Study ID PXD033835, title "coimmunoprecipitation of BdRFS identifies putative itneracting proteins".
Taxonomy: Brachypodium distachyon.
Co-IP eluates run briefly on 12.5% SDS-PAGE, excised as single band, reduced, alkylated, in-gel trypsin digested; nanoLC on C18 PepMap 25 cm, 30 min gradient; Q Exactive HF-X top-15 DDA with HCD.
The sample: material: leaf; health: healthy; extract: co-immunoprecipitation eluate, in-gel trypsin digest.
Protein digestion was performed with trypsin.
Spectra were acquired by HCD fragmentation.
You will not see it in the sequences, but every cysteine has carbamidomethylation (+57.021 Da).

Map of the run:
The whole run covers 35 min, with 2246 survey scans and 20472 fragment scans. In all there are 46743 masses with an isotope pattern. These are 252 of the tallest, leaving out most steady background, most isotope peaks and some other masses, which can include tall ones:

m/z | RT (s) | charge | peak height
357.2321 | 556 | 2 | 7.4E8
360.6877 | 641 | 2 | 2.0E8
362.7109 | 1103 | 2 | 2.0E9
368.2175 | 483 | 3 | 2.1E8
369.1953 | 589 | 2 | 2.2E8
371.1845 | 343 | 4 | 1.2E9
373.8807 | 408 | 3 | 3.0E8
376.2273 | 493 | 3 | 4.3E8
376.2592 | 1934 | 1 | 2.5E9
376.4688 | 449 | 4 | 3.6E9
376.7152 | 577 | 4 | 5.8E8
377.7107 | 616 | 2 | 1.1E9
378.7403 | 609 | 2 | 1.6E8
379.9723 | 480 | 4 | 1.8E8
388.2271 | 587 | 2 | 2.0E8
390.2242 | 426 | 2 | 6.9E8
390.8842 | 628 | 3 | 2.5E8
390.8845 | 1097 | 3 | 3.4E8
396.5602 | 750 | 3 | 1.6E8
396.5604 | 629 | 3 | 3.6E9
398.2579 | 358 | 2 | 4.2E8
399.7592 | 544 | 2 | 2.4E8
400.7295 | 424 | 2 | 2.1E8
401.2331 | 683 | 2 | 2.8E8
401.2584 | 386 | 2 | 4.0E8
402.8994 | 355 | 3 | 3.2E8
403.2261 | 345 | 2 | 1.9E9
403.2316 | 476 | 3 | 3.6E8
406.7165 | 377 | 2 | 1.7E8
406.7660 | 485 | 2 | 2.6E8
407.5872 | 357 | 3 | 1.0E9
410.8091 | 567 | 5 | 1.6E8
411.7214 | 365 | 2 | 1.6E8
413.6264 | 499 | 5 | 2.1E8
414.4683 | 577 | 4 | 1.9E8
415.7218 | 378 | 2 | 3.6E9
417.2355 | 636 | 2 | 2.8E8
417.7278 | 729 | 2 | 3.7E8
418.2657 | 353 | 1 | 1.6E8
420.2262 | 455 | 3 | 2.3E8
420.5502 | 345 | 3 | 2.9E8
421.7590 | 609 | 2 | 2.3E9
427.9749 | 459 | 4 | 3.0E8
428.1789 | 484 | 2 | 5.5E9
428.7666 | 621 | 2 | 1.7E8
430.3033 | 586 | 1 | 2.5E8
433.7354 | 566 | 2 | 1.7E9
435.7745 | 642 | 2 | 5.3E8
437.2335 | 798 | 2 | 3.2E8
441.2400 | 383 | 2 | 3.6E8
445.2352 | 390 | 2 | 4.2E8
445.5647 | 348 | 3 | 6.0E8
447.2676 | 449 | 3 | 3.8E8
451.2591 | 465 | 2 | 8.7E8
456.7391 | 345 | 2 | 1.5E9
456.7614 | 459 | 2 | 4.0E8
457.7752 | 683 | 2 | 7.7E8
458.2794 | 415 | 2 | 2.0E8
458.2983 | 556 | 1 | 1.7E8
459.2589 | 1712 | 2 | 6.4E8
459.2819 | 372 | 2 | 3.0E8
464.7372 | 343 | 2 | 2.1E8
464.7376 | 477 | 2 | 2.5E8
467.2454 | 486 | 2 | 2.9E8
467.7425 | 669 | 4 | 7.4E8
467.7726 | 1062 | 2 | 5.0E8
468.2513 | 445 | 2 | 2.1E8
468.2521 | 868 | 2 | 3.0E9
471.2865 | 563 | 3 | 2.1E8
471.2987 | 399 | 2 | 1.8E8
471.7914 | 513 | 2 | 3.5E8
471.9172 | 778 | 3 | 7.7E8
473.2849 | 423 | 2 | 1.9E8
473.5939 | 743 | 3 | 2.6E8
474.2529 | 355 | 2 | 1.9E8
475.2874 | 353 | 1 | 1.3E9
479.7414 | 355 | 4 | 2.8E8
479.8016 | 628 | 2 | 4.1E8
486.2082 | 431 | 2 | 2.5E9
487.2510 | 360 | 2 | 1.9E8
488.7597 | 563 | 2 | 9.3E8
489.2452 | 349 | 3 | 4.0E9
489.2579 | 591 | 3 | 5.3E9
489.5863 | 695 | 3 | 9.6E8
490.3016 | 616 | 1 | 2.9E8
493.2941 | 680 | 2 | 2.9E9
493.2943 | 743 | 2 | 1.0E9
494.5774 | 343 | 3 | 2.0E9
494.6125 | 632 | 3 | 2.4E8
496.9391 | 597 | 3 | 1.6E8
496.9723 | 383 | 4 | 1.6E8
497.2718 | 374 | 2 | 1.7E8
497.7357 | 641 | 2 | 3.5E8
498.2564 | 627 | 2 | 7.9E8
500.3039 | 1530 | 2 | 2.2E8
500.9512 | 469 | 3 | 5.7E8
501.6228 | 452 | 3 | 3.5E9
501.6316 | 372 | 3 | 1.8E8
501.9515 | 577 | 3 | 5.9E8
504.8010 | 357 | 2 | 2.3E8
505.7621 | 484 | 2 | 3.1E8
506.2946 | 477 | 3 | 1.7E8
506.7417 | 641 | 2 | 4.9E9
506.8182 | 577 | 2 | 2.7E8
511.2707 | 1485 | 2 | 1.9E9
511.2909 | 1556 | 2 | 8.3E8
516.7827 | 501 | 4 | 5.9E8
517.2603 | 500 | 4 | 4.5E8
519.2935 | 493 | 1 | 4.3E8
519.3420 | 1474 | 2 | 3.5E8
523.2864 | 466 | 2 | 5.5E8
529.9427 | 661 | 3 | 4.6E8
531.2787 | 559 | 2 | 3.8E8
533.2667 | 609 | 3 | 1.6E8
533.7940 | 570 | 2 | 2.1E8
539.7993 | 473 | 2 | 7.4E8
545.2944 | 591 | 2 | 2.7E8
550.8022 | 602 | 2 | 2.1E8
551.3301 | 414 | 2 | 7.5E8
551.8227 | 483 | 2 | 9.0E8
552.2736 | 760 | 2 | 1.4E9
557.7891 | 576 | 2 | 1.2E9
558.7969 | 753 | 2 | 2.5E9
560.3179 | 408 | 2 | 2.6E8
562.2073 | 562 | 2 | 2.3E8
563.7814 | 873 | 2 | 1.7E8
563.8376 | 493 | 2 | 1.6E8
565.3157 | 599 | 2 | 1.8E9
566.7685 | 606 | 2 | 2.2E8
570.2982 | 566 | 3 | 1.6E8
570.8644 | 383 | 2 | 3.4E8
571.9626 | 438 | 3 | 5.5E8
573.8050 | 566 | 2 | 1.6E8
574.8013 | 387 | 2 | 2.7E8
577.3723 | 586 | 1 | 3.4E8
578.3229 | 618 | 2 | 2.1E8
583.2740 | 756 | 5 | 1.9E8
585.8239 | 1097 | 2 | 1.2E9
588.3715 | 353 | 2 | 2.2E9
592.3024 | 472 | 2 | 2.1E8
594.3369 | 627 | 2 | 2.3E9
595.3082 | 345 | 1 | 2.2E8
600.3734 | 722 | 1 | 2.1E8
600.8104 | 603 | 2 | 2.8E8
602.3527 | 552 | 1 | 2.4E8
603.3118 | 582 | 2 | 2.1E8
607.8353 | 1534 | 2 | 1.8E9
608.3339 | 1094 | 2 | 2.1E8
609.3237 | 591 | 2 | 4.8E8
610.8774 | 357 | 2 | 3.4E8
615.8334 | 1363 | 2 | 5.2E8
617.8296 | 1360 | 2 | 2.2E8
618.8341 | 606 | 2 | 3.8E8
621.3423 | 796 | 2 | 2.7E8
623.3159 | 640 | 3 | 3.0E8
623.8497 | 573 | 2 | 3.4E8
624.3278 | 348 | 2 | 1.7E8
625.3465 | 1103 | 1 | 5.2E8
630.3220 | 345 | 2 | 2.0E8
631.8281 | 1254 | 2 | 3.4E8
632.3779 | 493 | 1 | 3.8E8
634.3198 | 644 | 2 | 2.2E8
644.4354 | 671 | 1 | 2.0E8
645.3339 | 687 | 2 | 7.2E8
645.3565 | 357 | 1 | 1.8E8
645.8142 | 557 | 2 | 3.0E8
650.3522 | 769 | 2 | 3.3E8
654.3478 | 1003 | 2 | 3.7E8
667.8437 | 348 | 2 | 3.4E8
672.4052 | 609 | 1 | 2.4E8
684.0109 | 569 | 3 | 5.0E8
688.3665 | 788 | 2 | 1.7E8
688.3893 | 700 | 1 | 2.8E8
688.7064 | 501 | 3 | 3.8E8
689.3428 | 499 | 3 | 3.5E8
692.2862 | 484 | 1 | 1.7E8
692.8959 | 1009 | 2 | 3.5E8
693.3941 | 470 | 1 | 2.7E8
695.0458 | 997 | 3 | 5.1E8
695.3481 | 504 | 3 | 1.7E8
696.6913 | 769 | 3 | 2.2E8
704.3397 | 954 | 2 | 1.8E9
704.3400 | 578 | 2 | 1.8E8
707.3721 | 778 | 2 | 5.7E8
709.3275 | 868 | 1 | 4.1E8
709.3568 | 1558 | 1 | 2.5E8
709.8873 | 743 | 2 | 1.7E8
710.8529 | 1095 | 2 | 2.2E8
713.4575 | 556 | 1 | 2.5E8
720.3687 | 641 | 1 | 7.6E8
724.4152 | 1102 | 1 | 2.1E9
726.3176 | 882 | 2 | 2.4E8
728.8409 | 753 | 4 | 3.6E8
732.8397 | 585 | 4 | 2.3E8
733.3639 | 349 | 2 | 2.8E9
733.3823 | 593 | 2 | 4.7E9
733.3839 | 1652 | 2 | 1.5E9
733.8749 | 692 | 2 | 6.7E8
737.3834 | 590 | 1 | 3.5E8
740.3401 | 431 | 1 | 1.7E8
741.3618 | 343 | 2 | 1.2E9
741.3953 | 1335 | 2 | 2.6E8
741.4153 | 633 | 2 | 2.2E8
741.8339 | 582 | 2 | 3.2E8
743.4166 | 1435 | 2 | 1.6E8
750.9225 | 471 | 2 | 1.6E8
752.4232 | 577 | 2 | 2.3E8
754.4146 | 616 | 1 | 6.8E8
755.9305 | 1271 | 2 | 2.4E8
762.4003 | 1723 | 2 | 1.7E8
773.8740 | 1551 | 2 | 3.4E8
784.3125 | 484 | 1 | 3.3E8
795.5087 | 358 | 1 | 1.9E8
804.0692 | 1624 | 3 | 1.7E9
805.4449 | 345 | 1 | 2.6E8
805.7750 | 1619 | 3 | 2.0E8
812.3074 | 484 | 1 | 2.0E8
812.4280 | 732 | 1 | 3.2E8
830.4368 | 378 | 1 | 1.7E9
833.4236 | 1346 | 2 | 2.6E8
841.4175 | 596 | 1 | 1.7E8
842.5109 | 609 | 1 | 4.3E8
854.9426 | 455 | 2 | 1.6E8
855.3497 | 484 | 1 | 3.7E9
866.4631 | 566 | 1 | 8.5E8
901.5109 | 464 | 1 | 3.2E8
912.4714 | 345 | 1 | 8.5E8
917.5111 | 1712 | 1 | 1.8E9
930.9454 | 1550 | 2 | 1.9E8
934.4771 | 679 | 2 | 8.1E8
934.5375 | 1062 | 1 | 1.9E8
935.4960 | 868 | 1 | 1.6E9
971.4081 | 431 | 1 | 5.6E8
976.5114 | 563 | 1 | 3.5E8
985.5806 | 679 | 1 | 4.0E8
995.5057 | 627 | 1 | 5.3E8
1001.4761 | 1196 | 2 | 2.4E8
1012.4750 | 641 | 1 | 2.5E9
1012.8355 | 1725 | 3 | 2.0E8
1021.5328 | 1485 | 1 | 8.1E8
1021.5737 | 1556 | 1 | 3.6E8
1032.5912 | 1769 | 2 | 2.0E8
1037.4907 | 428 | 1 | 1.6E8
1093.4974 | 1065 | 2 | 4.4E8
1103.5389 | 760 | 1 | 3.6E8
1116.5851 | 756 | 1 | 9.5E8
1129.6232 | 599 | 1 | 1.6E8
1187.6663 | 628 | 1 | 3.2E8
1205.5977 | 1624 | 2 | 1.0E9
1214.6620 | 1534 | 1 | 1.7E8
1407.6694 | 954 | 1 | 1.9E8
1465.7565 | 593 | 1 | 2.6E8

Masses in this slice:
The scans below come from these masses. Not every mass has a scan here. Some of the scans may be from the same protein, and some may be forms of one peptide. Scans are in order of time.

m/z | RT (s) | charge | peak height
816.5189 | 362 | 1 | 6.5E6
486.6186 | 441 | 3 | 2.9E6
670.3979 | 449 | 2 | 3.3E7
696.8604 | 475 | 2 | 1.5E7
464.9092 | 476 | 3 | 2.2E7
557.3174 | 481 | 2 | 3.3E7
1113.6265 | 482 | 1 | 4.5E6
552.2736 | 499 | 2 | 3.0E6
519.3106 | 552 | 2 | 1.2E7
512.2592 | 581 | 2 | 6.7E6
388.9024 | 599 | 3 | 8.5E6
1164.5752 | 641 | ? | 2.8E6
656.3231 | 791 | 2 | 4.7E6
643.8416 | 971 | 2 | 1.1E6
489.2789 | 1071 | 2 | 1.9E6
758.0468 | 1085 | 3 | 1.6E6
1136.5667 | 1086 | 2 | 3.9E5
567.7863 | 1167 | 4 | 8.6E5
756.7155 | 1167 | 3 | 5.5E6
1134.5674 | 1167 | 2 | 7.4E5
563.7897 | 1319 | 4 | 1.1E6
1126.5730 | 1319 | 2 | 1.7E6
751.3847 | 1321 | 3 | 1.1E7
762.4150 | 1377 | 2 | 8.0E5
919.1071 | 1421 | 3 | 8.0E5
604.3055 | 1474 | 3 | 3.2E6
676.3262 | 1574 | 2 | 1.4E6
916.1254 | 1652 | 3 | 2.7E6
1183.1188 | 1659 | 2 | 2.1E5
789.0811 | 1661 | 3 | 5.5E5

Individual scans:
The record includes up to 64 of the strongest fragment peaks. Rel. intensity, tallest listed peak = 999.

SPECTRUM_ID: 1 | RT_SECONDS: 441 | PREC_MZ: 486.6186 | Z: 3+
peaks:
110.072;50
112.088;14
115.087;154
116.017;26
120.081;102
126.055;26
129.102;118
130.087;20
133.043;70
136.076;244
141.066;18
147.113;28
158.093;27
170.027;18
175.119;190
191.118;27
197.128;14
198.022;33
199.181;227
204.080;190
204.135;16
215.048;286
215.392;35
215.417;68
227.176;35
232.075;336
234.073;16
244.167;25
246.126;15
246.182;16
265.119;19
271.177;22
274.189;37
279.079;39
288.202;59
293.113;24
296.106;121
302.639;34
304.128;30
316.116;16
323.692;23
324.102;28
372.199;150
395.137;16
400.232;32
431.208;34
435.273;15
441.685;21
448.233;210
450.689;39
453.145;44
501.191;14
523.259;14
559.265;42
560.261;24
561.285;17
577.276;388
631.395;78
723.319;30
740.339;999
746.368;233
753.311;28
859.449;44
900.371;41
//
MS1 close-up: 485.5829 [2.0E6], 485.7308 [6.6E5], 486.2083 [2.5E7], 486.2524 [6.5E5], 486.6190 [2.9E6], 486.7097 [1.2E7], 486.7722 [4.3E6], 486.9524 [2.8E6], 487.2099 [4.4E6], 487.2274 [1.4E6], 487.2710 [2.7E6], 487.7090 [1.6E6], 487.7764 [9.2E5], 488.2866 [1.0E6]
Matched peaks: 110.072 -> H immonium | 112.088 -> R-NH3 immonium | 120.081 -> F immonium | 136.076 -> Y immonium | 158.093 -> y1-NH3+ | 175.119 -> y1+ | 191.118 -> b3-H2O++ | 323.692 -> b5-H2O++ | 435.273 -> y3+ | 631.395 -> y5+
Likeliest peptide: RLEKHYPVLFR
Posterior probability: 80%
Alternative assignments: none

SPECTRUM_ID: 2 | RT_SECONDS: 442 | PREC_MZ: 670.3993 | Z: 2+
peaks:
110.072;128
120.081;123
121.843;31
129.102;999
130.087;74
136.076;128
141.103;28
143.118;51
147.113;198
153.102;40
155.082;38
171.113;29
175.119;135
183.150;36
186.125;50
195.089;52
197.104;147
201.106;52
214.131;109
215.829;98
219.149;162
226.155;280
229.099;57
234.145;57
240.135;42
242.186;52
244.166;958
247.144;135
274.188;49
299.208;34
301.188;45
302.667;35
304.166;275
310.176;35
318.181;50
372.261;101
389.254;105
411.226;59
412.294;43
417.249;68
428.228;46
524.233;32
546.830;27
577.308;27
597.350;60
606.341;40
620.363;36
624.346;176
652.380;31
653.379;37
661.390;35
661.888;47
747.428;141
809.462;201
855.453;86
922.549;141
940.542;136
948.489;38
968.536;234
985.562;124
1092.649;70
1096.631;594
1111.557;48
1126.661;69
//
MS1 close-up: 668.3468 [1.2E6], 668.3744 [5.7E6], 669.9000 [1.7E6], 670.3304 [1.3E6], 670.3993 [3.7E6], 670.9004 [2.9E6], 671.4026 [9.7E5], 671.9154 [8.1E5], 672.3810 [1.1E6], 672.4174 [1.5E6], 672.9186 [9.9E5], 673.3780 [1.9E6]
Matched peaks: none made
Likeliest peptide: not identified

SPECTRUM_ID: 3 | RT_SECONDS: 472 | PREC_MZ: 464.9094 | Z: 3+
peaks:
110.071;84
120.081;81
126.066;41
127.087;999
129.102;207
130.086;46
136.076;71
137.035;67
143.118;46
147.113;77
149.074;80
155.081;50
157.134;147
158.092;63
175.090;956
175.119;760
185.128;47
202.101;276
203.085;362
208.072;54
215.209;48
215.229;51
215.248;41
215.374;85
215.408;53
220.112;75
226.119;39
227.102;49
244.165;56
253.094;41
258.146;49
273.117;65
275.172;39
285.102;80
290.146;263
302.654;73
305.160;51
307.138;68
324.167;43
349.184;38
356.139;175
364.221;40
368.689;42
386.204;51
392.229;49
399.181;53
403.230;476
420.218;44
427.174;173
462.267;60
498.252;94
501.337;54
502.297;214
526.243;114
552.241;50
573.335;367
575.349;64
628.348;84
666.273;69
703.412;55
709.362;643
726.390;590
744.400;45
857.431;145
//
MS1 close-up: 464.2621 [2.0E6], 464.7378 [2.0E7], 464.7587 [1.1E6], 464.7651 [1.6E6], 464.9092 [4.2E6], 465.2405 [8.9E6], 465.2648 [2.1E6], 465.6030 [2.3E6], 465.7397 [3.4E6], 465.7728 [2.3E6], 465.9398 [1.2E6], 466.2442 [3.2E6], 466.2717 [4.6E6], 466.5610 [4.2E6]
Matched peaks: 110.071 -> H immonium | 129.102 -> y1-H2O+ | 130.086 -> y1-NH3+ | 147.113 -> y1+ | 258.146 -> y2-NH3+ | 275.172 -> y2+ | 364.221 -> y6++ | 501.337 -> y4+ | 552.241 -> b5+
Likeliest peptide: IDHDANPEIIQK
Posterior probability: 90%
Alternative assignments: none
Looks chimeric with: AM[Oxidation]HAVIDR [z=2] - 175.119 -> y1+ | 290.146 -> y2+ | 356.139 -> b3+ | 403.230 -> y3+ | 427.174 -> b4+ | 502.297 -> y4+ | 526.243 -> b5+ | 573.335 -> y5+ | 857.431 -> y7+

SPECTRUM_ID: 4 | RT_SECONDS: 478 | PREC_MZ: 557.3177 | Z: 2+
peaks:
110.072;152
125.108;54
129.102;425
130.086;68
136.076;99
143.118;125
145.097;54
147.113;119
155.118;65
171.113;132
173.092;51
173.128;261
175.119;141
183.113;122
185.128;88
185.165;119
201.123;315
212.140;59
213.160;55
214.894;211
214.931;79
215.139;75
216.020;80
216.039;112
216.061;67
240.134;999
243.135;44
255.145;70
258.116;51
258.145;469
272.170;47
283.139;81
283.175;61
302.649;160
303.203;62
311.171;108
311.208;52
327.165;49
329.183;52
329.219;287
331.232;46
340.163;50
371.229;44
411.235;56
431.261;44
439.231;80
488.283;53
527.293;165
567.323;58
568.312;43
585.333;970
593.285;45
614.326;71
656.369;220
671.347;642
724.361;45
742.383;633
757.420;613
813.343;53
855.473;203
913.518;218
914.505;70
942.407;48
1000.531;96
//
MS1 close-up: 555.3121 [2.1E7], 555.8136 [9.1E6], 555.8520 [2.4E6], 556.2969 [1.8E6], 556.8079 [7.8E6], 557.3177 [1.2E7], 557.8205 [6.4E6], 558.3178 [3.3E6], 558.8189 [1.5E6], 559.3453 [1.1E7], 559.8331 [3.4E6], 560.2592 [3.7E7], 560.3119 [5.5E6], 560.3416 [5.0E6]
Matched peaks: 129.102 -> y1-H2O+ | 130.086 -> y1-NH3+ | 145.097 -> TA-CO internal | 147.113 -> y1+ | 173.092 -> TA internal | 173.128 -> a2+ | 183.113 -> b2-H2O+ | 201.123 -> b2+ | 240.134 -> b3-H2O+ | 258.145 -> b3+ | 283.139 -> PGQ internal | 303.203 -> y3+ | 327.165 -> TAPG internal | 329.183 -> GVTA internal | 340.163 -> PGQG internal | 431.261 -> y4+ | 439.231 -> PGQGV internal | 488.283 -> y5+ | 568.312 -> y6-NH3+ | 585.333 -> y6+ | 656.369 -> y7+ | 757.420 -> y8+ | 913.518 -> y10+
Likeliest peptide: LSGVTAPGQGVK
Posterior probability: 99%
Alternative assignments: none

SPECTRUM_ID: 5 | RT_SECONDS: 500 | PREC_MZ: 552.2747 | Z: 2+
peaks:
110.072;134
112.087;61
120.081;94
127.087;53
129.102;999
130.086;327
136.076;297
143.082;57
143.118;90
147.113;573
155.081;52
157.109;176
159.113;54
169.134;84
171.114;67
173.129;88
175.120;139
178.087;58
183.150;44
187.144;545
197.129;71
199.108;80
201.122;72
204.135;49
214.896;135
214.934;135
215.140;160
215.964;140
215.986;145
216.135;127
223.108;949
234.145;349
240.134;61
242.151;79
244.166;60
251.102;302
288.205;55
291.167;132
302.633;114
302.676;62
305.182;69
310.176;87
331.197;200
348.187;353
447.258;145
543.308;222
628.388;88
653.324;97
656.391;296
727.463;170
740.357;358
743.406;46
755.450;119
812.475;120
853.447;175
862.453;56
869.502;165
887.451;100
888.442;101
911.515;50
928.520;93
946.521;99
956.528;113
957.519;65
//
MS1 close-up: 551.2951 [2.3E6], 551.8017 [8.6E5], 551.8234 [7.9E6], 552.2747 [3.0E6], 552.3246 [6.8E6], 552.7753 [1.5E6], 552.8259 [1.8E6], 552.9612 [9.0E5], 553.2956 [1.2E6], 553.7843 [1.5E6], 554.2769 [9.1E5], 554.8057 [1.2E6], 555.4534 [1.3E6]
Matched peaks: 129.102 -> y1-H2O+ | 130.086 -> y1-NH3+ | 136.076 -> Y immonium | 147.113 -> y1+ | 216.135 -> y2-H2O+ | 223.108 -> a2+ | 234.145 -> y2+ | 251.102 -> b2+ | 305.182 -> y3+ | 653.324 -> y6+ | 740.357 -> y7+ | 853.447 -> y8+
Likeliest peptide: SYISGYQASK
Posterior probability: 99%
Alternative assignments: none
Looks chimeric with: RPFAAIVGGSK [z=2] - 291.167 -> y3+ | 348.187 -> y4+ | 447.258 -> y5+ | 656.391 -> b6+ | 812.475 -> b8+ | 869.502 -> b9+ | 956.528 -> b10+

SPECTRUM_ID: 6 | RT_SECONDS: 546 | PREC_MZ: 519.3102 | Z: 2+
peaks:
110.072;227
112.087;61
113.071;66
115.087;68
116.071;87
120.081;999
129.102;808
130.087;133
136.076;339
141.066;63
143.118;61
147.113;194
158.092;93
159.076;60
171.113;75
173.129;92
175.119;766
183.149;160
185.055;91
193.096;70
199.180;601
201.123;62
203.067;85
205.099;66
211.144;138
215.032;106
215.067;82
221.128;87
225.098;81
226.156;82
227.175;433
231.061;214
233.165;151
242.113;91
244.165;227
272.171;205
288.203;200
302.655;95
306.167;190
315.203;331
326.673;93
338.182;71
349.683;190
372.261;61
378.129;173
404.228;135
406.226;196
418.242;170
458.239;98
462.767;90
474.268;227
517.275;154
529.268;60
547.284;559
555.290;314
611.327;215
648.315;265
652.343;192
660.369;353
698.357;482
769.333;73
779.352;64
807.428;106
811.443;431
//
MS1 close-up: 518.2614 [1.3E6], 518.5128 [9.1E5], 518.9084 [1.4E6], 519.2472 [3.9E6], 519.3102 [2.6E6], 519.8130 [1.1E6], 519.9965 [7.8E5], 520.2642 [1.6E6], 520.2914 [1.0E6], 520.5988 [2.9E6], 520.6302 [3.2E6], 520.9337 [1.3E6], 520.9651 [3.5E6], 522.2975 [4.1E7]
Matched peaks: 110.072 -> H immonium | 112.087 -> R-NH3 immonium | 158.092 -> y1-NH3+ | 175.119 -> y1+ | 199.180 -> a2+ | 227.175 -> b2+ | 288.203 -> y2+ | 306.167 -> y5++ | 338.182 -> LSH internal | 349.683 -> y6++ | 406.226 -> y7++ | 462.767 -> y8++ | 474.268 -> y4+ | 611.327 -> y5+ | 698.357 -> y6+ | 811.443 -> y7+
Likeliest peptide: LLLSHGELR
Posterior probability: 98%
Alternative assignments: none
Looks chimeric with: DDFIEKDR [z=2] - 231.061 -> b2+ | 378.129 -> b3+ | 418.242 -> y3+ | 547.284 -> y4+ | 660.369 -> y5+

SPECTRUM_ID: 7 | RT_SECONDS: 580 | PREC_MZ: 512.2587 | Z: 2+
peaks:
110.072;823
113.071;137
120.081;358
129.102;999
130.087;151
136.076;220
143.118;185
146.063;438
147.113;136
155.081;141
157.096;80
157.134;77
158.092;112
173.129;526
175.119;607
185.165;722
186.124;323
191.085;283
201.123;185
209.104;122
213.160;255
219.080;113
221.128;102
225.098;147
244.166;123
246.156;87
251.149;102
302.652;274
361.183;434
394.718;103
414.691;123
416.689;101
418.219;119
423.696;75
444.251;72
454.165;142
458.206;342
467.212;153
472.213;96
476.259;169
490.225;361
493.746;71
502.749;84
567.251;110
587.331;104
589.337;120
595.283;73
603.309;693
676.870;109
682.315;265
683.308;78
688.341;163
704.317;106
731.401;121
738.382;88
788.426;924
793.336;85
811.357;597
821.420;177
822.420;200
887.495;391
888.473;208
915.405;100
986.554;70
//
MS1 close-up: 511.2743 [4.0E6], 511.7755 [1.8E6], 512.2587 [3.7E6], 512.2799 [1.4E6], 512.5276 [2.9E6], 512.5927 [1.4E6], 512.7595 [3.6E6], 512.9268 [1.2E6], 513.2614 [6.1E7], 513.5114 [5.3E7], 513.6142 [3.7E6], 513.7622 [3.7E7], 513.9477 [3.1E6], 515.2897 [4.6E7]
Matched peaks: 120.081 -> F immonium | 158.092 -> y1-NH3+ | 175.119 -> y1+ | 185.165 -> a2+ | 213.160 -> b2+ | 361.183 -> y3+ | 595.283 -> y5+ | 682.315 -> y6+ | 811.357 -> y7+
Likeliest peptide: LVESSFADR
Posterior probability: 99%
Alternative assignments: none

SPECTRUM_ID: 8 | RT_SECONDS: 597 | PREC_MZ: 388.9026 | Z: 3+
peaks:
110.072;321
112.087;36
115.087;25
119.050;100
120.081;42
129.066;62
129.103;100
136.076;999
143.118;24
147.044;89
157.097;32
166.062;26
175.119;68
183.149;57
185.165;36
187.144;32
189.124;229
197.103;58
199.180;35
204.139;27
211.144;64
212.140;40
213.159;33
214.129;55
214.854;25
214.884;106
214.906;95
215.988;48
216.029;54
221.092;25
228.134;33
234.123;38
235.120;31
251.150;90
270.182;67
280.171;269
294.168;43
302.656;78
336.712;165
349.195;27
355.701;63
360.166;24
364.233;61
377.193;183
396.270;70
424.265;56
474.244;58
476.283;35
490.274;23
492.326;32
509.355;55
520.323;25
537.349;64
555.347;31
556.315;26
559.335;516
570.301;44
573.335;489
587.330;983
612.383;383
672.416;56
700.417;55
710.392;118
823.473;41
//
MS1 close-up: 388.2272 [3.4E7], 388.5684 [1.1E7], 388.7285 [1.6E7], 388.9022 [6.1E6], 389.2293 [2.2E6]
Matched peaks: 110.072 -> H immonium | 112.087 -> R-NH3 immonium | 129.066 -> b2+ | 175.119 -> y1+ | 228.134 -> b3+ | 355.701 -> y6++ | 476.283 -> y4+ | 556.315 -> y5-NH3+ | 573.335 -> y5+ | 710.392 -> y6+ | 823.473 -> y7+
Likeliest peptide: AGVLLHPTSLR at M+1
Posterior probability: 99%
Alternative assignments: none

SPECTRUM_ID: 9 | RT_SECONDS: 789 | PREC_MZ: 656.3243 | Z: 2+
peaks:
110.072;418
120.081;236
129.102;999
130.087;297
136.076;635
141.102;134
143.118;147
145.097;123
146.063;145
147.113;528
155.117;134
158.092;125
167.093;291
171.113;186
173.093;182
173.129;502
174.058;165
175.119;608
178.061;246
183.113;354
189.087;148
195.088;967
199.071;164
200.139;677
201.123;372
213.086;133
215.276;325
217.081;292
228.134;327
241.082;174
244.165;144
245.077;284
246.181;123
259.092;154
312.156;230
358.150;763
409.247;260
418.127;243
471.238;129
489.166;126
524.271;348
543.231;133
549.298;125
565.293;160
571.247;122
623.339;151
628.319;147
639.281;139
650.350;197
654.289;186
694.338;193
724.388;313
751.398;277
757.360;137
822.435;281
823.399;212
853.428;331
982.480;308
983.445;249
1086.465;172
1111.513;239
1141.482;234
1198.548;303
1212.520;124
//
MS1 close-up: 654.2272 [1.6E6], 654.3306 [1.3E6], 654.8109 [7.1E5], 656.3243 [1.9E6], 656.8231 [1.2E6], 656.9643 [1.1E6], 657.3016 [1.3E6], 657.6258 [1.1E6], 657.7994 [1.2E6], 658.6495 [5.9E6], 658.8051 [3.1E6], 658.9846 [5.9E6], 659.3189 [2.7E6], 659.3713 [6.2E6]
Matched peaks: 129.102 -> y1-H2O+ | 130.087 -> y1-NH3+ | 136.076 -> Y immonium | 147.113 -> y1+ | 173.129 -> a2+ | 183.113 -> b2-H2O+ | 201.123 -> b2+ | 246.181 -> y2+ | 312.156 -> b3-H2O+ | 409.247 -> y3+ | 524.271 -> y4+ | 623.339 -> y5+ | 724.388 -> y6+ | 853.428 -> y7+ | 982.480 -> y8+ | 1111.513 -> y9+ | 1198.548 -> y10+
Likeliest peptide: LSEEETVDYVK
Posterior probability: 99%
Alternative assignments: none

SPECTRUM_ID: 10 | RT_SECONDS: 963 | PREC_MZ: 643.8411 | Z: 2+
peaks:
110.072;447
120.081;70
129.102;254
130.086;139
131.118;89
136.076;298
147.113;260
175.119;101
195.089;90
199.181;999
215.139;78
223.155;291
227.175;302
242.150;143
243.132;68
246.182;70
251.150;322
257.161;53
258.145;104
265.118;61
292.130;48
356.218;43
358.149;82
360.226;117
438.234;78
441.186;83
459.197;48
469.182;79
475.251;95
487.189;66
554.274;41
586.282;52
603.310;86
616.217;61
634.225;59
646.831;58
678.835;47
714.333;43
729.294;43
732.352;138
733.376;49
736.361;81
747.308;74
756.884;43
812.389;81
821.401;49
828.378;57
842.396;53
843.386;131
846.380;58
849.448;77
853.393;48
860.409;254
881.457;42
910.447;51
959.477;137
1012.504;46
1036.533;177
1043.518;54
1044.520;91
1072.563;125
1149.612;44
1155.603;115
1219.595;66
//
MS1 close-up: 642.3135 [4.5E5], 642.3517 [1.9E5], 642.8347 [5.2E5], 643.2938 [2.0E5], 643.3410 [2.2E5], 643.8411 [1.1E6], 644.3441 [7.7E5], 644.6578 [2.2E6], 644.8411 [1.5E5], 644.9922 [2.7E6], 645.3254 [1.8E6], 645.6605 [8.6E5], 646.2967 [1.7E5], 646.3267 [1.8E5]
Matched peaks: 110.072 -> H immonium | 129.102 -> y1-H2O+ | 130.086 -> y1-NH3+ | 136.076 -> Y immonium | 147.113 -> y1+ | 223.155 -> a2+ | 242.150 -> LGA internal | 251.150 -> b2+ | 257.161 -> y2-H2O+ | 258.145 -> y2-NH3+ | 438.234 -> y3+ | 736.361 -> b7+ | 849.448 -> b8+ | 1012.504 -> b9+ | 1036.533 -> y9+ | 1149.612 -> y10+
Likeliest peptide: HLGALEDIYQK
Posterior probability: 99%
Alternative assignments: none
Looks chimeric with: LLEYGHM[Oxidation]LVQEQDNVK [z=3] - 227.175 -> b2+ | 246.182 -> y2+ | 356.218 -> b3+ | 360.226 -> y3+ | 475.251 -> y4+ | 603.310 -> y5+ | 732.352 -> y6+ | 860.409 -> y7+ | 959.477 -> y8+ | 1072.563 -> y9+ | 1219.595 -> y10+

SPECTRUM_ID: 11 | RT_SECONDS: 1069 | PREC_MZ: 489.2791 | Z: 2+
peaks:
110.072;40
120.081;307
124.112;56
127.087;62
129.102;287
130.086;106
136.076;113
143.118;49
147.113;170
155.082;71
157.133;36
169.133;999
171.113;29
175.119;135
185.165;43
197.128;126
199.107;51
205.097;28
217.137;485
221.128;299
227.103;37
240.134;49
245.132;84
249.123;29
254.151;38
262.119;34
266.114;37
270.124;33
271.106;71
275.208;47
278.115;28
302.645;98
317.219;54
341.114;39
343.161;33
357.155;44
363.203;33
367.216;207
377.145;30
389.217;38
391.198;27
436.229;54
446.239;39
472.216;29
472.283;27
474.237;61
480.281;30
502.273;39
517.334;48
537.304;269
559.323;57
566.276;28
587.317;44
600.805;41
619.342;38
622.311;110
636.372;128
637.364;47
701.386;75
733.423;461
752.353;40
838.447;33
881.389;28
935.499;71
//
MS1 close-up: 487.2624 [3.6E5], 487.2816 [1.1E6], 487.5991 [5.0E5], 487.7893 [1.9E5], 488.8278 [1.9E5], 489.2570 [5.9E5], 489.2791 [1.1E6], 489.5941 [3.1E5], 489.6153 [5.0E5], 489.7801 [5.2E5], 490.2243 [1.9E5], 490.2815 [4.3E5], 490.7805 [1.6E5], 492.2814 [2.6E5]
Matched peaks: 129.102 -> y1-H2O+ | 130.086 -> y1-NH3+ | 136.076 -> Y immonium | 147.113 -> y1+ | 217.137 -> a2+ | 245.132 -> b2+ | 254.151 -> PVG internal | 278.115 -> GYG internal | 317.219 -> y3+ | 367.216 -> y7++ | 391.198 -> GYGI internal | 474.237 -> PVGYG internal | 480.281 -> y4+ | 537.304 -> y5+ | 587.317 -> PVGYGI internal | 619.342 -> y6-NH3+ | 636.372 -> y6+ | 733.423 -> y7+
Likeliest peptide: LMPVGYGIK
Posterior probability: 99%
Alternative assignments: none

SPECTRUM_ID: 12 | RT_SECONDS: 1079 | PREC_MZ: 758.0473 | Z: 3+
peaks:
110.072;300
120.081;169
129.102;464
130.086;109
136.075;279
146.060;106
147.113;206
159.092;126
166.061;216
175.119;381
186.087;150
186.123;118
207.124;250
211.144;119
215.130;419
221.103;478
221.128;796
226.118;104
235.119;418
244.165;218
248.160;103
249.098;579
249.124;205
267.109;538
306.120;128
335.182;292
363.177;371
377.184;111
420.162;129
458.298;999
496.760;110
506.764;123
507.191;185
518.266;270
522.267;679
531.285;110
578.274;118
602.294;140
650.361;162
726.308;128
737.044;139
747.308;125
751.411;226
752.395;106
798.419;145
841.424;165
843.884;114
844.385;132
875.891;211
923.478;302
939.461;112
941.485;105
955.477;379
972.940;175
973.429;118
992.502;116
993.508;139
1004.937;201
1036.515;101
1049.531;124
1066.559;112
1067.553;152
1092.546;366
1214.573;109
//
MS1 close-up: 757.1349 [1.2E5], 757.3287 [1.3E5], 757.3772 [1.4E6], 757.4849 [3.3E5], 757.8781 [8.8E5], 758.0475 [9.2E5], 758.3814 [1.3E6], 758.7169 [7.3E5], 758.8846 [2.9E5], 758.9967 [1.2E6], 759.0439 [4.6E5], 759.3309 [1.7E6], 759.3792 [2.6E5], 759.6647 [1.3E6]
Matched peaks: 110.072 -> H immonium | 136.075 -> Y immonium | 159.092 -> W immonium | 175.119 -> y1+ | 226.118 -> b3+ | 335.182 -> a4+ | 363.177 -> b4+ | 506.764 -> y8++ | 522.267 -> y4+ | 650.361 -> y5+ | 751.411 -> y6+ | 798.419 -> b8+ | 923.478 -> y7-H2O+ | 941.485 -> y7+ | 955.477 -> y16++ | 1214.573 -> y10+
Likeliest peptide: GAPHPPQLLM[Oxidation]SDAW[Trp->Kynurenin]TKPYSR
Posterior probability: 90%
Alternative assignments: none

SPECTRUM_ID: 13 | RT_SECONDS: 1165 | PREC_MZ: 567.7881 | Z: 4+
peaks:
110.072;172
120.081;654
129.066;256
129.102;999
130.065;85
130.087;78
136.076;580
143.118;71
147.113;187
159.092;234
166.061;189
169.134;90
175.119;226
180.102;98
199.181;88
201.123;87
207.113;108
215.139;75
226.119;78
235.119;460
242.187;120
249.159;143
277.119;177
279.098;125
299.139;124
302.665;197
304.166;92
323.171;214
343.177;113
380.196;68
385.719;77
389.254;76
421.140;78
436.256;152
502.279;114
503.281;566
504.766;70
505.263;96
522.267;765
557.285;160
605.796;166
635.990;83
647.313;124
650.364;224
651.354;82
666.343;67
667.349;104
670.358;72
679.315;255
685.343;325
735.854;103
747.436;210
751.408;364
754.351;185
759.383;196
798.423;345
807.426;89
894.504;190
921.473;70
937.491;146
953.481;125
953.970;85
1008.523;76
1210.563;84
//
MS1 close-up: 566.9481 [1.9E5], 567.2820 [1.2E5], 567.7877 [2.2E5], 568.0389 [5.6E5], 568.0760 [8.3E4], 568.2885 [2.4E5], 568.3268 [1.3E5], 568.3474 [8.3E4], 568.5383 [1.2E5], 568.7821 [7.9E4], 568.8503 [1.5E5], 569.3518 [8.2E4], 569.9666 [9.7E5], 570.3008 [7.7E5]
Against scan 12, the neutral mass is about 4.00 Da lighter. Recurring here: scan 12's b3+, b8+, y1+, y4+, y5+ and y6+. Moved by the same mass, divided by the ion's charge: that scan's y7+ to 937.491, y8++ to 504.766, y16++ to 953.481.
Matched peaks: 110.072 -> H immonium | 129.066 -> b2+ | 136.076 -> Y immonium | 159.092 -> W immonium | 175.119 -> y1+ | 226.119 -> b3+ | 235.119 -> PH internal | 323.171 -> PPQ internal | 343.177 -> b7++ | 421.140 -> M[Oxidation]SDA internal | 436.256 -> PPQL internal | 504.766 -> y8++ | 522.267 -> y4+ | 557.285 -> b6+ | 605.796 -> y10++ | 635.990 -> y16+++ | 647.313 -> y11-CH4SO++ | 650.364 -> y5+ | 679.315 -> y11++ | 685.343 -> b7+ | 735.854 -> y12++ | 751.408 -> y6+ | 798.423 -> b8+ | 937.491 -> y7+ | 953.481 -> y16++ | 1008.523 -> y8+
Likeliest peptide: GAPHPPQLLM[Oxidation]SDAWTKPYSR
Posterior probability: 99%
Alternative assignments: none

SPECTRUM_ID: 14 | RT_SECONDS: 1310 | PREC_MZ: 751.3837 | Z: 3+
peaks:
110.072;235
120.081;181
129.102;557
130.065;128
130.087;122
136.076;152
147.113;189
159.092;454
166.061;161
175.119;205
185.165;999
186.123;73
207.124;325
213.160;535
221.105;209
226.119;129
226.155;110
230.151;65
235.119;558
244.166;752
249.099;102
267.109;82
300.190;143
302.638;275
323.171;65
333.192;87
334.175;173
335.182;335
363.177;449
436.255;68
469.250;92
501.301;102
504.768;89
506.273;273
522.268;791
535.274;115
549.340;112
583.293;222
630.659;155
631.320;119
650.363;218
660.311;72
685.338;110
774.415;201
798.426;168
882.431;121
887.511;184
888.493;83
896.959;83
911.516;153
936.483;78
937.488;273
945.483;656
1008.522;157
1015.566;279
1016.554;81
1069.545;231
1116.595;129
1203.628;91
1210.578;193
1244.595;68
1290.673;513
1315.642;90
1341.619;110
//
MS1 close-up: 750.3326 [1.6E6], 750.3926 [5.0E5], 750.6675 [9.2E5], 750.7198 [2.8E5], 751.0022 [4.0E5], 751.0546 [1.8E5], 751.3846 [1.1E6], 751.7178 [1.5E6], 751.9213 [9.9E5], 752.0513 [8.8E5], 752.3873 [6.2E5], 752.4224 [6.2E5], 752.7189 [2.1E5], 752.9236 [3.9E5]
Relative to scan 13, the neutral mass is about 15.99 Da lighter. Shared peaks include scan 13's b7+, b8+, y1+, y4+, y5+, y7+, y8+ and y8++. Moved by the same mass, divided by the ion's charge: that scan's y16++ to 945.483.
Matched peaks: 110.072 -> H immonium | 136.076 -> Y immonium | 159.092 -> W immonium | 175.119 -> y1+ | 226.119 -> b3+ | 323.171 -> PPQ internal | 334.175 -> b7-H2O++ | 335.182 -> a4+ | 363.177 -> b4+ | 436.255 -> PPQL internal | 469.250 -> y7++ | 504.768 -> y8++ | 522.268 -> y4+ | 549.340 -> PPQLL internal | 650.363 -> y5+ | 685.338 -> b7+ | 798.426 -> b8+ | 896.959 -> y15++ | 911.516 -> b9+ | 936.483 -> y16-H2O++ | 937.488 -> y7+ | 945.483 -> y16++ | 1008.522 -> y8+ | 1210.578 -> y10+ | 1244.595 -> b12+ | 1315.642 -> b13+ | 1341.619 -> y11+
Likeliest peptide: GAPHPPQLLMSDAWTKPYSR
Posterior probability: 99%
Alternative assignments: none

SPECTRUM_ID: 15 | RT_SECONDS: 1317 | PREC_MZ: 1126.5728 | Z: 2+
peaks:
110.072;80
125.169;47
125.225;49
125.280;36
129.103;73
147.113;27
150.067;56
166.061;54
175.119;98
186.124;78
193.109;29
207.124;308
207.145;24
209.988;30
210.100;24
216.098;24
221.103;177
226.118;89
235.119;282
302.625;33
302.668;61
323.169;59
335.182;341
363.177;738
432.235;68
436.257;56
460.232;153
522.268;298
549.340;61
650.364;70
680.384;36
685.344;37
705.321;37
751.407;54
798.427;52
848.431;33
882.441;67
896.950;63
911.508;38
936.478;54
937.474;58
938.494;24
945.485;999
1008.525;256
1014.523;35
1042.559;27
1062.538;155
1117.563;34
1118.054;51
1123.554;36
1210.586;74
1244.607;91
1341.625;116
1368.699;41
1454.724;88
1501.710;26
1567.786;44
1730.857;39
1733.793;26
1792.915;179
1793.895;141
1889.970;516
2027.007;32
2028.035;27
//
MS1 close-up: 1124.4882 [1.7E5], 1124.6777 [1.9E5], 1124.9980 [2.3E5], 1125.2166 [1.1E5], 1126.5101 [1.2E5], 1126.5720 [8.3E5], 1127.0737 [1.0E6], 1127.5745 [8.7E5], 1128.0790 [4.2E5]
The same neutral mass as scan 14, at another charge and at about the same time. Recurring here: scan 14's y4+, y5+, y7+, y8+, y10+, y11+, y15++ and y16++.
Matched peaks: 110.072 -> H immonium | 175.119 -> y1+ | 207.124 -> PH-CO internal | 226.118 -> b3+ | 235.119 -> PH internal | 323.169 -> PPQ internal | 335.182 -> a4+ | 363.177 -> b4+ | 432.235 -> a5+ | 436.257 -> PPQL internal | 460.232 -> b5+ | 522.268 -> y4+ | 549.340 -> PPQLL internal | 650.364 -> y5+ | 680.384 -> PPQLLM internal | 685.344 -> b7+ | 751.407 -> y6+ | 798.427 -> b8+ | 848.431 -> y14++ | 896.950 -> y15++ | 911.508 -> b9+ | 936.478 -> y16-H2O++ | 937.474 -> y7+ | 945.485 -> y16++ | 1008.525 -> y8+ | 1042.559 -> b10+ | 1062.538 -> y18++ | 1117.563 -> precursor-H2O++ | 1118.054 -> precursor-NH3++ | 1123.554 -> y9+ | 1210.586 -> y10+ | 1244.607 -> b12+ | 1341.625 -> y11+ | 1454.724 -> y12+ | 1501.710 -> b14+ | 1567.786 -> y13+ | 1730.857 -> b16+ | 1792.915 -> y15+ | 1889.970 -> y16+ | 2027.007 -> y17+
Likeliest peptide: GAPHPPQLLMSDAWTKPYSR
Posterior probability: 99%
Alternative assignments: none

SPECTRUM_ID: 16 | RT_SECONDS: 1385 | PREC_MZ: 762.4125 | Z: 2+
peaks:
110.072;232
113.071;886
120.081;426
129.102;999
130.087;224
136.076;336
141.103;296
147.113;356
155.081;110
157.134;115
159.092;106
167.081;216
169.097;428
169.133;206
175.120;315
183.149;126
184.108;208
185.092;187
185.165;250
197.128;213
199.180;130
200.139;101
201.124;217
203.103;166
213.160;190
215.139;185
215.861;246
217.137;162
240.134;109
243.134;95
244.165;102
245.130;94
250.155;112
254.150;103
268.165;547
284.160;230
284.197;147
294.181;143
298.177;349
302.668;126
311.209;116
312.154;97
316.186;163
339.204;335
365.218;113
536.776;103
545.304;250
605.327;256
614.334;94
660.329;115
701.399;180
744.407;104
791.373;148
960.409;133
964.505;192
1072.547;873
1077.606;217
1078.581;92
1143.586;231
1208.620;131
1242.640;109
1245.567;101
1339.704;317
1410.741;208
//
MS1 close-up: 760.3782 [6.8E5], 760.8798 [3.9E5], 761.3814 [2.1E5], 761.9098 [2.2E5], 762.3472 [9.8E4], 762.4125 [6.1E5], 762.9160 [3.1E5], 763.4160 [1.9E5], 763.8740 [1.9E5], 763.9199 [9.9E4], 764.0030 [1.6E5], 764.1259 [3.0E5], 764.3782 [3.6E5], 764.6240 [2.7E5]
Matched peaks: 120.081 -> F immonium | 129.102 -> y1-H2O+ | 130.087 -> y1-NH3+ | 147.113 -> y1+ | 185.092 -> b2-H2O+ | 203.103 -> b2+ | 298.177 -> b3-H2O+ | 316.186 -> b3+ | 964.505 -> y8+ | 1077.606 -> y9+ | 1208.620 -> y10+
Likeliest peptide: TTIMLADLQDFKK
Posterior probability: 90%
Alternative assignments: none

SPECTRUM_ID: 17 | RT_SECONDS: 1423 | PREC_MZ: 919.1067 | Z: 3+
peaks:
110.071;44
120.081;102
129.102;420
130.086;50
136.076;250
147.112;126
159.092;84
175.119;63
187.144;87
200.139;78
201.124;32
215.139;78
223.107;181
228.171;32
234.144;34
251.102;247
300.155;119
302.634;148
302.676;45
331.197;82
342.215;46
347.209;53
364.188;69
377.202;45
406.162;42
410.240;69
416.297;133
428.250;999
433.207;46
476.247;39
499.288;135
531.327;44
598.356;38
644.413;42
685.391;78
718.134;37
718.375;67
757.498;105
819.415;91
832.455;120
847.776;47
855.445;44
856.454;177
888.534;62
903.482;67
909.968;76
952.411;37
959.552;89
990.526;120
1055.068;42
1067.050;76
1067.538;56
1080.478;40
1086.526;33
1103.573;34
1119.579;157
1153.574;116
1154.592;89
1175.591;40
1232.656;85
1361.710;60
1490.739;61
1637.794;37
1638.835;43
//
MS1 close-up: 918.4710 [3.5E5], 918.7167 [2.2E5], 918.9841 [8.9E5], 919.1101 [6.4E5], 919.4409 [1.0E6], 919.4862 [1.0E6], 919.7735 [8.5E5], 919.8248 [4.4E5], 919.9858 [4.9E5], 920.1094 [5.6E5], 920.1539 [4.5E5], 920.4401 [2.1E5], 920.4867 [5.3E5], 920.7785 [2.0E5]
Against scan 5, the neutral mass is about 1651.76 Da heavier. Shared peaks include scan 5's b2+, y1+ and y2+.
Matched peaks: 120.081 -> F immonium | 129.102 -> y1-H2O+ | 130.086 -> y1-NH3+ | 136.076 -> Y immonium | 147.112 -> y1+ | 201.124 -> IS internal | 223.107 -> a2+ | 234.144 -> y2+ | 251.102 -> b2+ | 331.197 -> y3+ | 364.188 -> b3+ | 410.240 -> y4-H2O+ | 428.250 -> y4+ | 433.207 -> b4-H2O+ | 499.288 -> y5+ | 598.356 -> y6+ | 685.391 -> y7+ | 832.455 -> y8+ | 990.526 -> y10+
Likeliest peptide: SYISGYQASKDDMGVYSAFSVAPPSK
Posterior probability: 99%
Alternative assignments: none
Looks chimeric with: AKFEELCSDLIDRLK [z=2] - 200.139 -> b2+ | 347.209 -> b3+ | 416.297 -> y3+ | 476.247 -> b4+ | 531.327 -> y4+ | 644.413 -> y5+ | 718.375 -> b6+ | 757.498 -> y6+ | 959.552 -> y8+ | 1119.579 -> y9+ | 1361.710 -> y11+

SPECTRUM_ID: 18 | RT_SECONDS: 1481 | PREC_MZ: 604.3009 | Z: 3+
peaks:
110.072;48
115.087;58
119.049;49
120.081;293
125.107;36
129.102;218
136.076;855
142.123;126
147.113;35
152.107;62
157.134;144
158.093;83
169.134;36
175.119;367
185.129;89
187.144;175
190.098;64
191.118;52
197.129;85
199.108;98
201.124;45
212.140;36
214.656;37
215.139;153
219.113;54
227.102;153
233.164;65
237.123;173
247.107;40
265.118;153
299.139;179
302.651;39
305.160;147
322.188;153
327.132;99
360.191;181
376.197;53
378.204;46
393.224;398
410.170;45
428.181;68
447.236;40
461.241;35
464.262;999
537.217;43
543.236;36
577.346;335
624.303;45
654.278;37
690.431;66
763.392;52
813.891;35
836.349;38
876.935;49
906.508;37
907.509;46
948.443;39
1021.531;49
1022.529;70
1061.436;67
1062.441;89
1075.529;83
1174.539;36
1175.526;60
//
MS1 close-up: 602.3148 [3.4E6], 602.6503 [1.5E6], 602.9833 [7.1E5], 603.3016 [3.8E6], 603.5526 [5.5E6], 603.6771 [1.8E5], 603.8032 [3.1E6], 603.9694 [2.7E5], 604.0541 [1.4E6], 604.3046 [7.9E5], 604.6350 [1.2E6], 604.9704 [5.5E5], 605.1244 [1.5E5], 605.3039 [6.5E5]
Matched peaks: none made
Likeliest peptide: unassigned

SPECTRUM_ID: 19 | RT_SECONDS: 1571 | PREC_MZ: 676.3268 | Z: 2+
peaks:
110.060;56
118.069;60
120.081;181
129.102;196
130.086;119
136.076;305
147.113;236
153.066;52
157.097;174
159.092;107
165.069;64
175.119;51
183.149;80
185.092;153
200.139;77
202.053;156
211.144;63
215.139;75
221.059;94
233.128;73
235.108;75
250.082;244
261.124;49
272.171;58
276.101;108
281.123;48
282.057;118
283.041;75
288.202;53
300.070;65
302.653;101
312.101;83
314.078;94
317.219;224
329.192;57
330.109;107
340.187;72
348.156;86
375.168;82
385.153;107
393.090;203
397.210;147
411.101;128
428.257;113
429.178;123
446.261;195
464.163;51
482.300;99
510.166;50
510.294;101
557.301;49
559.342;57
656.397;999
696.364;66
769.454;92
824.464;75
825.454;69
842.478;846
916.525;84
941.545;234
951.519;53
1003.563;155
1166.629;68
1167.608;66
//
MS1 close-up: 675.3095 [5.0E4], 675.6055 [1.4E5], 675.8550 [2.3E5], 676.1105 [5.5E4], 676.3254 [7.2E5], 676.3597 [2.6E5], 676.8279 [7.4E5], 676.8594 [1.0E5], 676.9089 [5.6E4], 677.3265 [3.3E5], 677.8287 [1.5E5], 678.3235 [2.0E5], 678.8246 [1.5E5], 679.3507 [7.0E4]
Matched peaks: none made
Likeliest peptide: no confident match

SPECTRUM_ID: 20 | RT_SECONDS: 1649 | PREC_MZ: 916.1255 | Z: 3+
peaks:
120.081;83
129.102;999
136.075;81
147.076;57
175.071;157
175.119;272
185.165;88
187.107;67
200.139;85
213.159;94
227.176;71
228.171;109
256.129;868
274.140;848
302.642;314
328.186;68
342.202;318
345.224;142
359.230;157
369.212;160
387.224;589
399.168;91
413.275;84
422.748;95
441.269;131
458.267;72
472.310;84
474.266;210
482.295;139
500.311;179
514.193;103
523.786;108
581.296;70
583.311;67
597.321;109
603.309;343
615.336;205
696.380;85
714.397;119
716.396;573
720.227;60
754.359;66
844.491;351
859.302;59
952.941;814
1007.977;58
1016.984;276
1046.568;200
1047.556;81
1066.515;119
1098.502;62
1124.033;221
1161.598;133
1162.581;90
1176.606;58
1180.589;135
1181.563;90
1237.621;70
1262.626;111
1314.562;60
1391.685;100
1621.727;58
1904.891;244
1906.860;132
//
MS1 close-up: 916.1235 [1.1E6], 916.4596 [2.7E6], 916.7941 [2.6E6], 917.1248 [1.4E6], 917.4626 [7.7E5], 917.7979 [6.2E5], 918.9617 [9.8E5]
Matched peaks: 147.076 -> a2+ | 175.071 -> b2+ | 175.119 -> y1+ | 185.165 -> VL-CO internal | 187.107 -> SV internal | 200.139 -> AK internal | 213.159 -> VL internal | 227.176 -> LL internal | 228.171 -> VK internal | 256.129 -> b3-H2O+ | 274.140 -> b3+ | 328.186 -> LDV internal | 342.202 -> LLD internal | 345.224 -> y3+ | 359.230 -> a4+ | 369.212 -> b4-H2O+ | 387.224 -> b4+ | 399.168 -> PWD internal | 413.275 -> SVLL internal | 422.748 -> y7++ | 441.269 -> VLLD internal | 458.267 -> y8++ | 472.310 -> a5+ | 474.266 -> y4+ | 482.295 -> b5-H2O+ | 500.311 -> b5+ | 514.193 -> PWDD internal | 523.786 -> y9++ | 581.296 -> y10++ | 597.321 -> b6-H2O+ | 603.309 -> y5+ | 615.336 -> b6+ | 714.397 -> b7+ | 716.396 -> y6+ | 844.491 -> y7+ | 952.941 -> y16++ | 1007.977 -> y17-H2O++ | 1016.984 -> y17++ | 1046.568 -> y9+ | 1066.515 -> y18++ | 1124.033 -> y19++ | 1161.598 -> y10+ | 1180.589 -> y20++ | 1262.626 -> y11+ | 1391.685 -> y12+ | 1621.727 -> y14+ | 1904.891 -> y16+
Likeliest peptide: SSVLLDVKPWDDETDMAKLEEAVR
Posterior probability: 99%
Alternative assignments: none

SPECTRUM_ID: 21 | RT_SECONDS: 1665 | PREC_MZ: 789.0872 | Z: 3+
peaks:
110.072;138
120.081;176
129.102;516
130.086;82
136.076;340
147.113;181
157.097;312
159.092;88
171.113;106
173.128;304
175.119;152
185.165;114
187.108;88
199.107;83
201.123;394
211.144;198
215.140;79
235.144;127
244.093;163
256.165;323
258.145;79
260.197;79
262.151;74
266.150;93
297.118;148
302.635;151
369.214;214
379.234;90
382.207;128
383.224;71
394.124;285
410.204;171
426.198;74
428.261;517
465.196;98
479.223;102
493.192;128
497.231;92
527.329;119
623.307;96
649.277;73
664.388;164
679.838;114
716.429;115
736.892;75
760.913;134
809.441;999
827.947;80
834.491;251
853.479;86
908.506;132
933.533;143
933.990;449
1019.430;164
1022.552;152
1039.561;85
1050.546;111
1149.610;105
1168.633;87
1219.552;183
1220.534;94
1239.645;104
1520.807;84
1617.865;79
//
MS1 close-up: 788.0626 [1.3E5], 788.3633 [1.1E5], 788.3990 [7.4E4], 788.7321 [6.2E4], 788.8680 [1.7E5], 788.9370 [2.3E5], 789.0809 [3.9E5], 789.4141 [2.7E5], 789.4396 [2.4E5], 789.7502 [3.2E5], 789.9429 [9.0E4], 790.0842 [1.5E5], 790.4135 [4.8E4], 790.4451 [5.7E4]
Matched peaks: 110.072 -> H immonium | 129.102 -> a2+ | 130.086 -> y1-NH3+ | 136.076 -> Y immonium | 147.113 -> y1+ | 157.097 -> b2+ | 159.092 -> W immonium | 256.165 -> b3+ | 260.197 -> y2+ | 266.150 -> PPA internal | 379.234 -> PPAL internal | 394.124 -> YDD internal | 493.192 -> VYDD internal | 649.277 -> b6+ | 716.429 -> y8+ | 760.913 -> y15++ | 809.441 -> y16++ | 853.479 -> y9+ | 1022.552 -> y10-NH3+ | 1039.561 -> y10+ | 1239.645 -> y12+ | 1520.807 -> y15+ | 1617.865 -> y16+
Likeliest peptide: GVVYDDVPPALAEWHGATGGLIK
Posterior probability: 90%
Alternative assignments: none

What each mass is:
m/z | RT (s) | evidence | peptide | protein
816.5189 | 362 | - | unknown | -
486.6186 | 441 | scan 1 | RLEKHYPVLFR (uncertain) | Glycine cleavage system P protein (I1HQW3), if the peptide is right
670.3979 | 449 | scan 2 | unknown | -
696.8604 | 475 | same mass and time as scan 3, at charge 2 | IDHDANPEIIQK | Thioredoxin domain-containing protein (I1J3B6)
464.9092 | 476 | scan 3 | IDHDANPEIIQK | Thioredoxin domain-containing protein (I1J3B6)
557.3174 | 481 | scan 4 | LSGVTAPGQGVK | Translation elongation factor EF1B beta/delta subunit guanine nucleotide exchange domain-containing protein (I1GSE3)
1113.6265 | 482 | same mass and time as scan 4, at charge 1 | LSGVTAPGQGVK | Translation elongation factor EF1B beta/delta subunit guanine nucleotide exchange domain-containing protein (I1GSE3)
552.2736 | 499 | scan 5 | SYISGYQASK | Translation elongation factor EF1B beta/delta subunit guanine nucleotide exchange domain-containing protein (I1GSE3)
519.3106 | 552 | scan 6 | LLLSHGELR | 4-alpha-glucanotransferase (A0A0Q3GVX8)
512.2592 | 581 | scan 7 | LVESSFADR | acetylornithine transaminase (I1HMP4)
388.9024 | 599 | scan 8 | AGVLLHPTSLR at M+1 | 4-alpha-glucanotransferase (A0A0Q3GVX8)
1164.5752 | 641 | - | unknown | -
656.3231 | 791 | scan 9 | LSEEETVDYVK | Malic enzyme (I1GU84)
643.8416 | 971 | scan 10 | HLGALEDIYQK | 4-alpha-glucanotransferase (A0A0Q3GVX8)
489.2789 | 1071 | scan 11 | LMPVGYGIK | Translation elongation factor EF1B beta/delta subunit guanine nucleotide exchange domain-containing protein (I1GSE3)
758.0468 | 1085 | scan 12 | GAPHPPQLLM[Oxidation]SDAW[Trp->Kynurenin]TKPYSR | Glycine cleavage system P protein (I1HQW3)
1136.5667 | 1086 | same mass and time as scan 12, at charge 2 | GAPHPPQLLM[Oxidation]SDAW[Trp->Kynurenin]TKPYSR | Glycine cleavage system P protein (I1HQW3)
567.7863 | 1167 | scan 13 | GAPHPPQLLM[Oxidation]SDAWTKPYSR | Glycine cleavage system P protein (I1HQW3)
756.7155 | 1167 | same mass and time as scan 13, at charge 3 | GAPHPPQLLM[Oxidation]SDAWTKPYSR | Glycine cleavage system P protein (I1HQW3)
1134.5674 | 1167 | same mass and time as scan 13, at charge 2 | GAPHPPQLLM[Oxidation]SDAWTKPYSR | Glycine cleavage system P protein (I1HQW3)
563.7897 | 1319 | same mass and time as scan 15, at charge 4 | GAPHPPQLLMSDAWTKPYSR | Glycine cleavage system P protein (I1HQW3)
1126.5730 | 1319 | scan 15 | GAPHPPQLLMSDAWTKPYSR | Glycine cleavage system P protein (I1HQW3)
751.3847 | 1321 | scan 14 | GAPHPPQLLMSDAWTKPYSR | Glycine cleavage system P protein (I1HQW3)
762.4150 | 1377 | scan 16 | TTIMLADLQDFKK | Uncharacterized protein (A0A2K2DL59)
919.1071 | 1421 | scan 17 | SYISGYQASKDDMGVYSAFSVAPPSK | Translation elongation factor EF1B beta/delta subunit guanine nucleotide exchange domain-containing protein (I1GSE3)
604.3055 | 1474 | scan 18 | unknown | -
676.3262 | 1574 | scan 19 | unknown | -
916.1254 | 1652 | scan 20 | SSVLLDVKPWDDETDMAKLEEAVR | Translation elongation factor EF1B beta/delta subunit guanine nucleotide exchange domain-containing protein (I1GSE3)
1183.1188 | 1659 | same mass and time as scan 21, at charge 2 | GVVYDDVPPALAEWHGATGGLIK | Acireductone synthase (A0A0Q3FX52)
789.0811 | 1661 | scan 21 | GVVYDDVPPALAEWHGATGGLIK | Acireductone synthase (A0A0Q3FX52)

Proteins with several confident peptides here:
- Scans 4, 5, 11, 17 and 20: 5 peptides of Translation elongation factor EF1B beta/delta subunit guanine nucleotide exchange domain-containing protein (LOC100829465, I1GSE3). These scans cover residues 25-50, 67-78, 139-162 and 176-184 of its 227 residues.
- Scans 6, 8 and 10: 3 peptides of 4-alpha-glucanotransferase (LOC100839794, A0A0Q3GVX8). These scans cover residues 122-132, 236-244 and 289-299 of its 618 residues.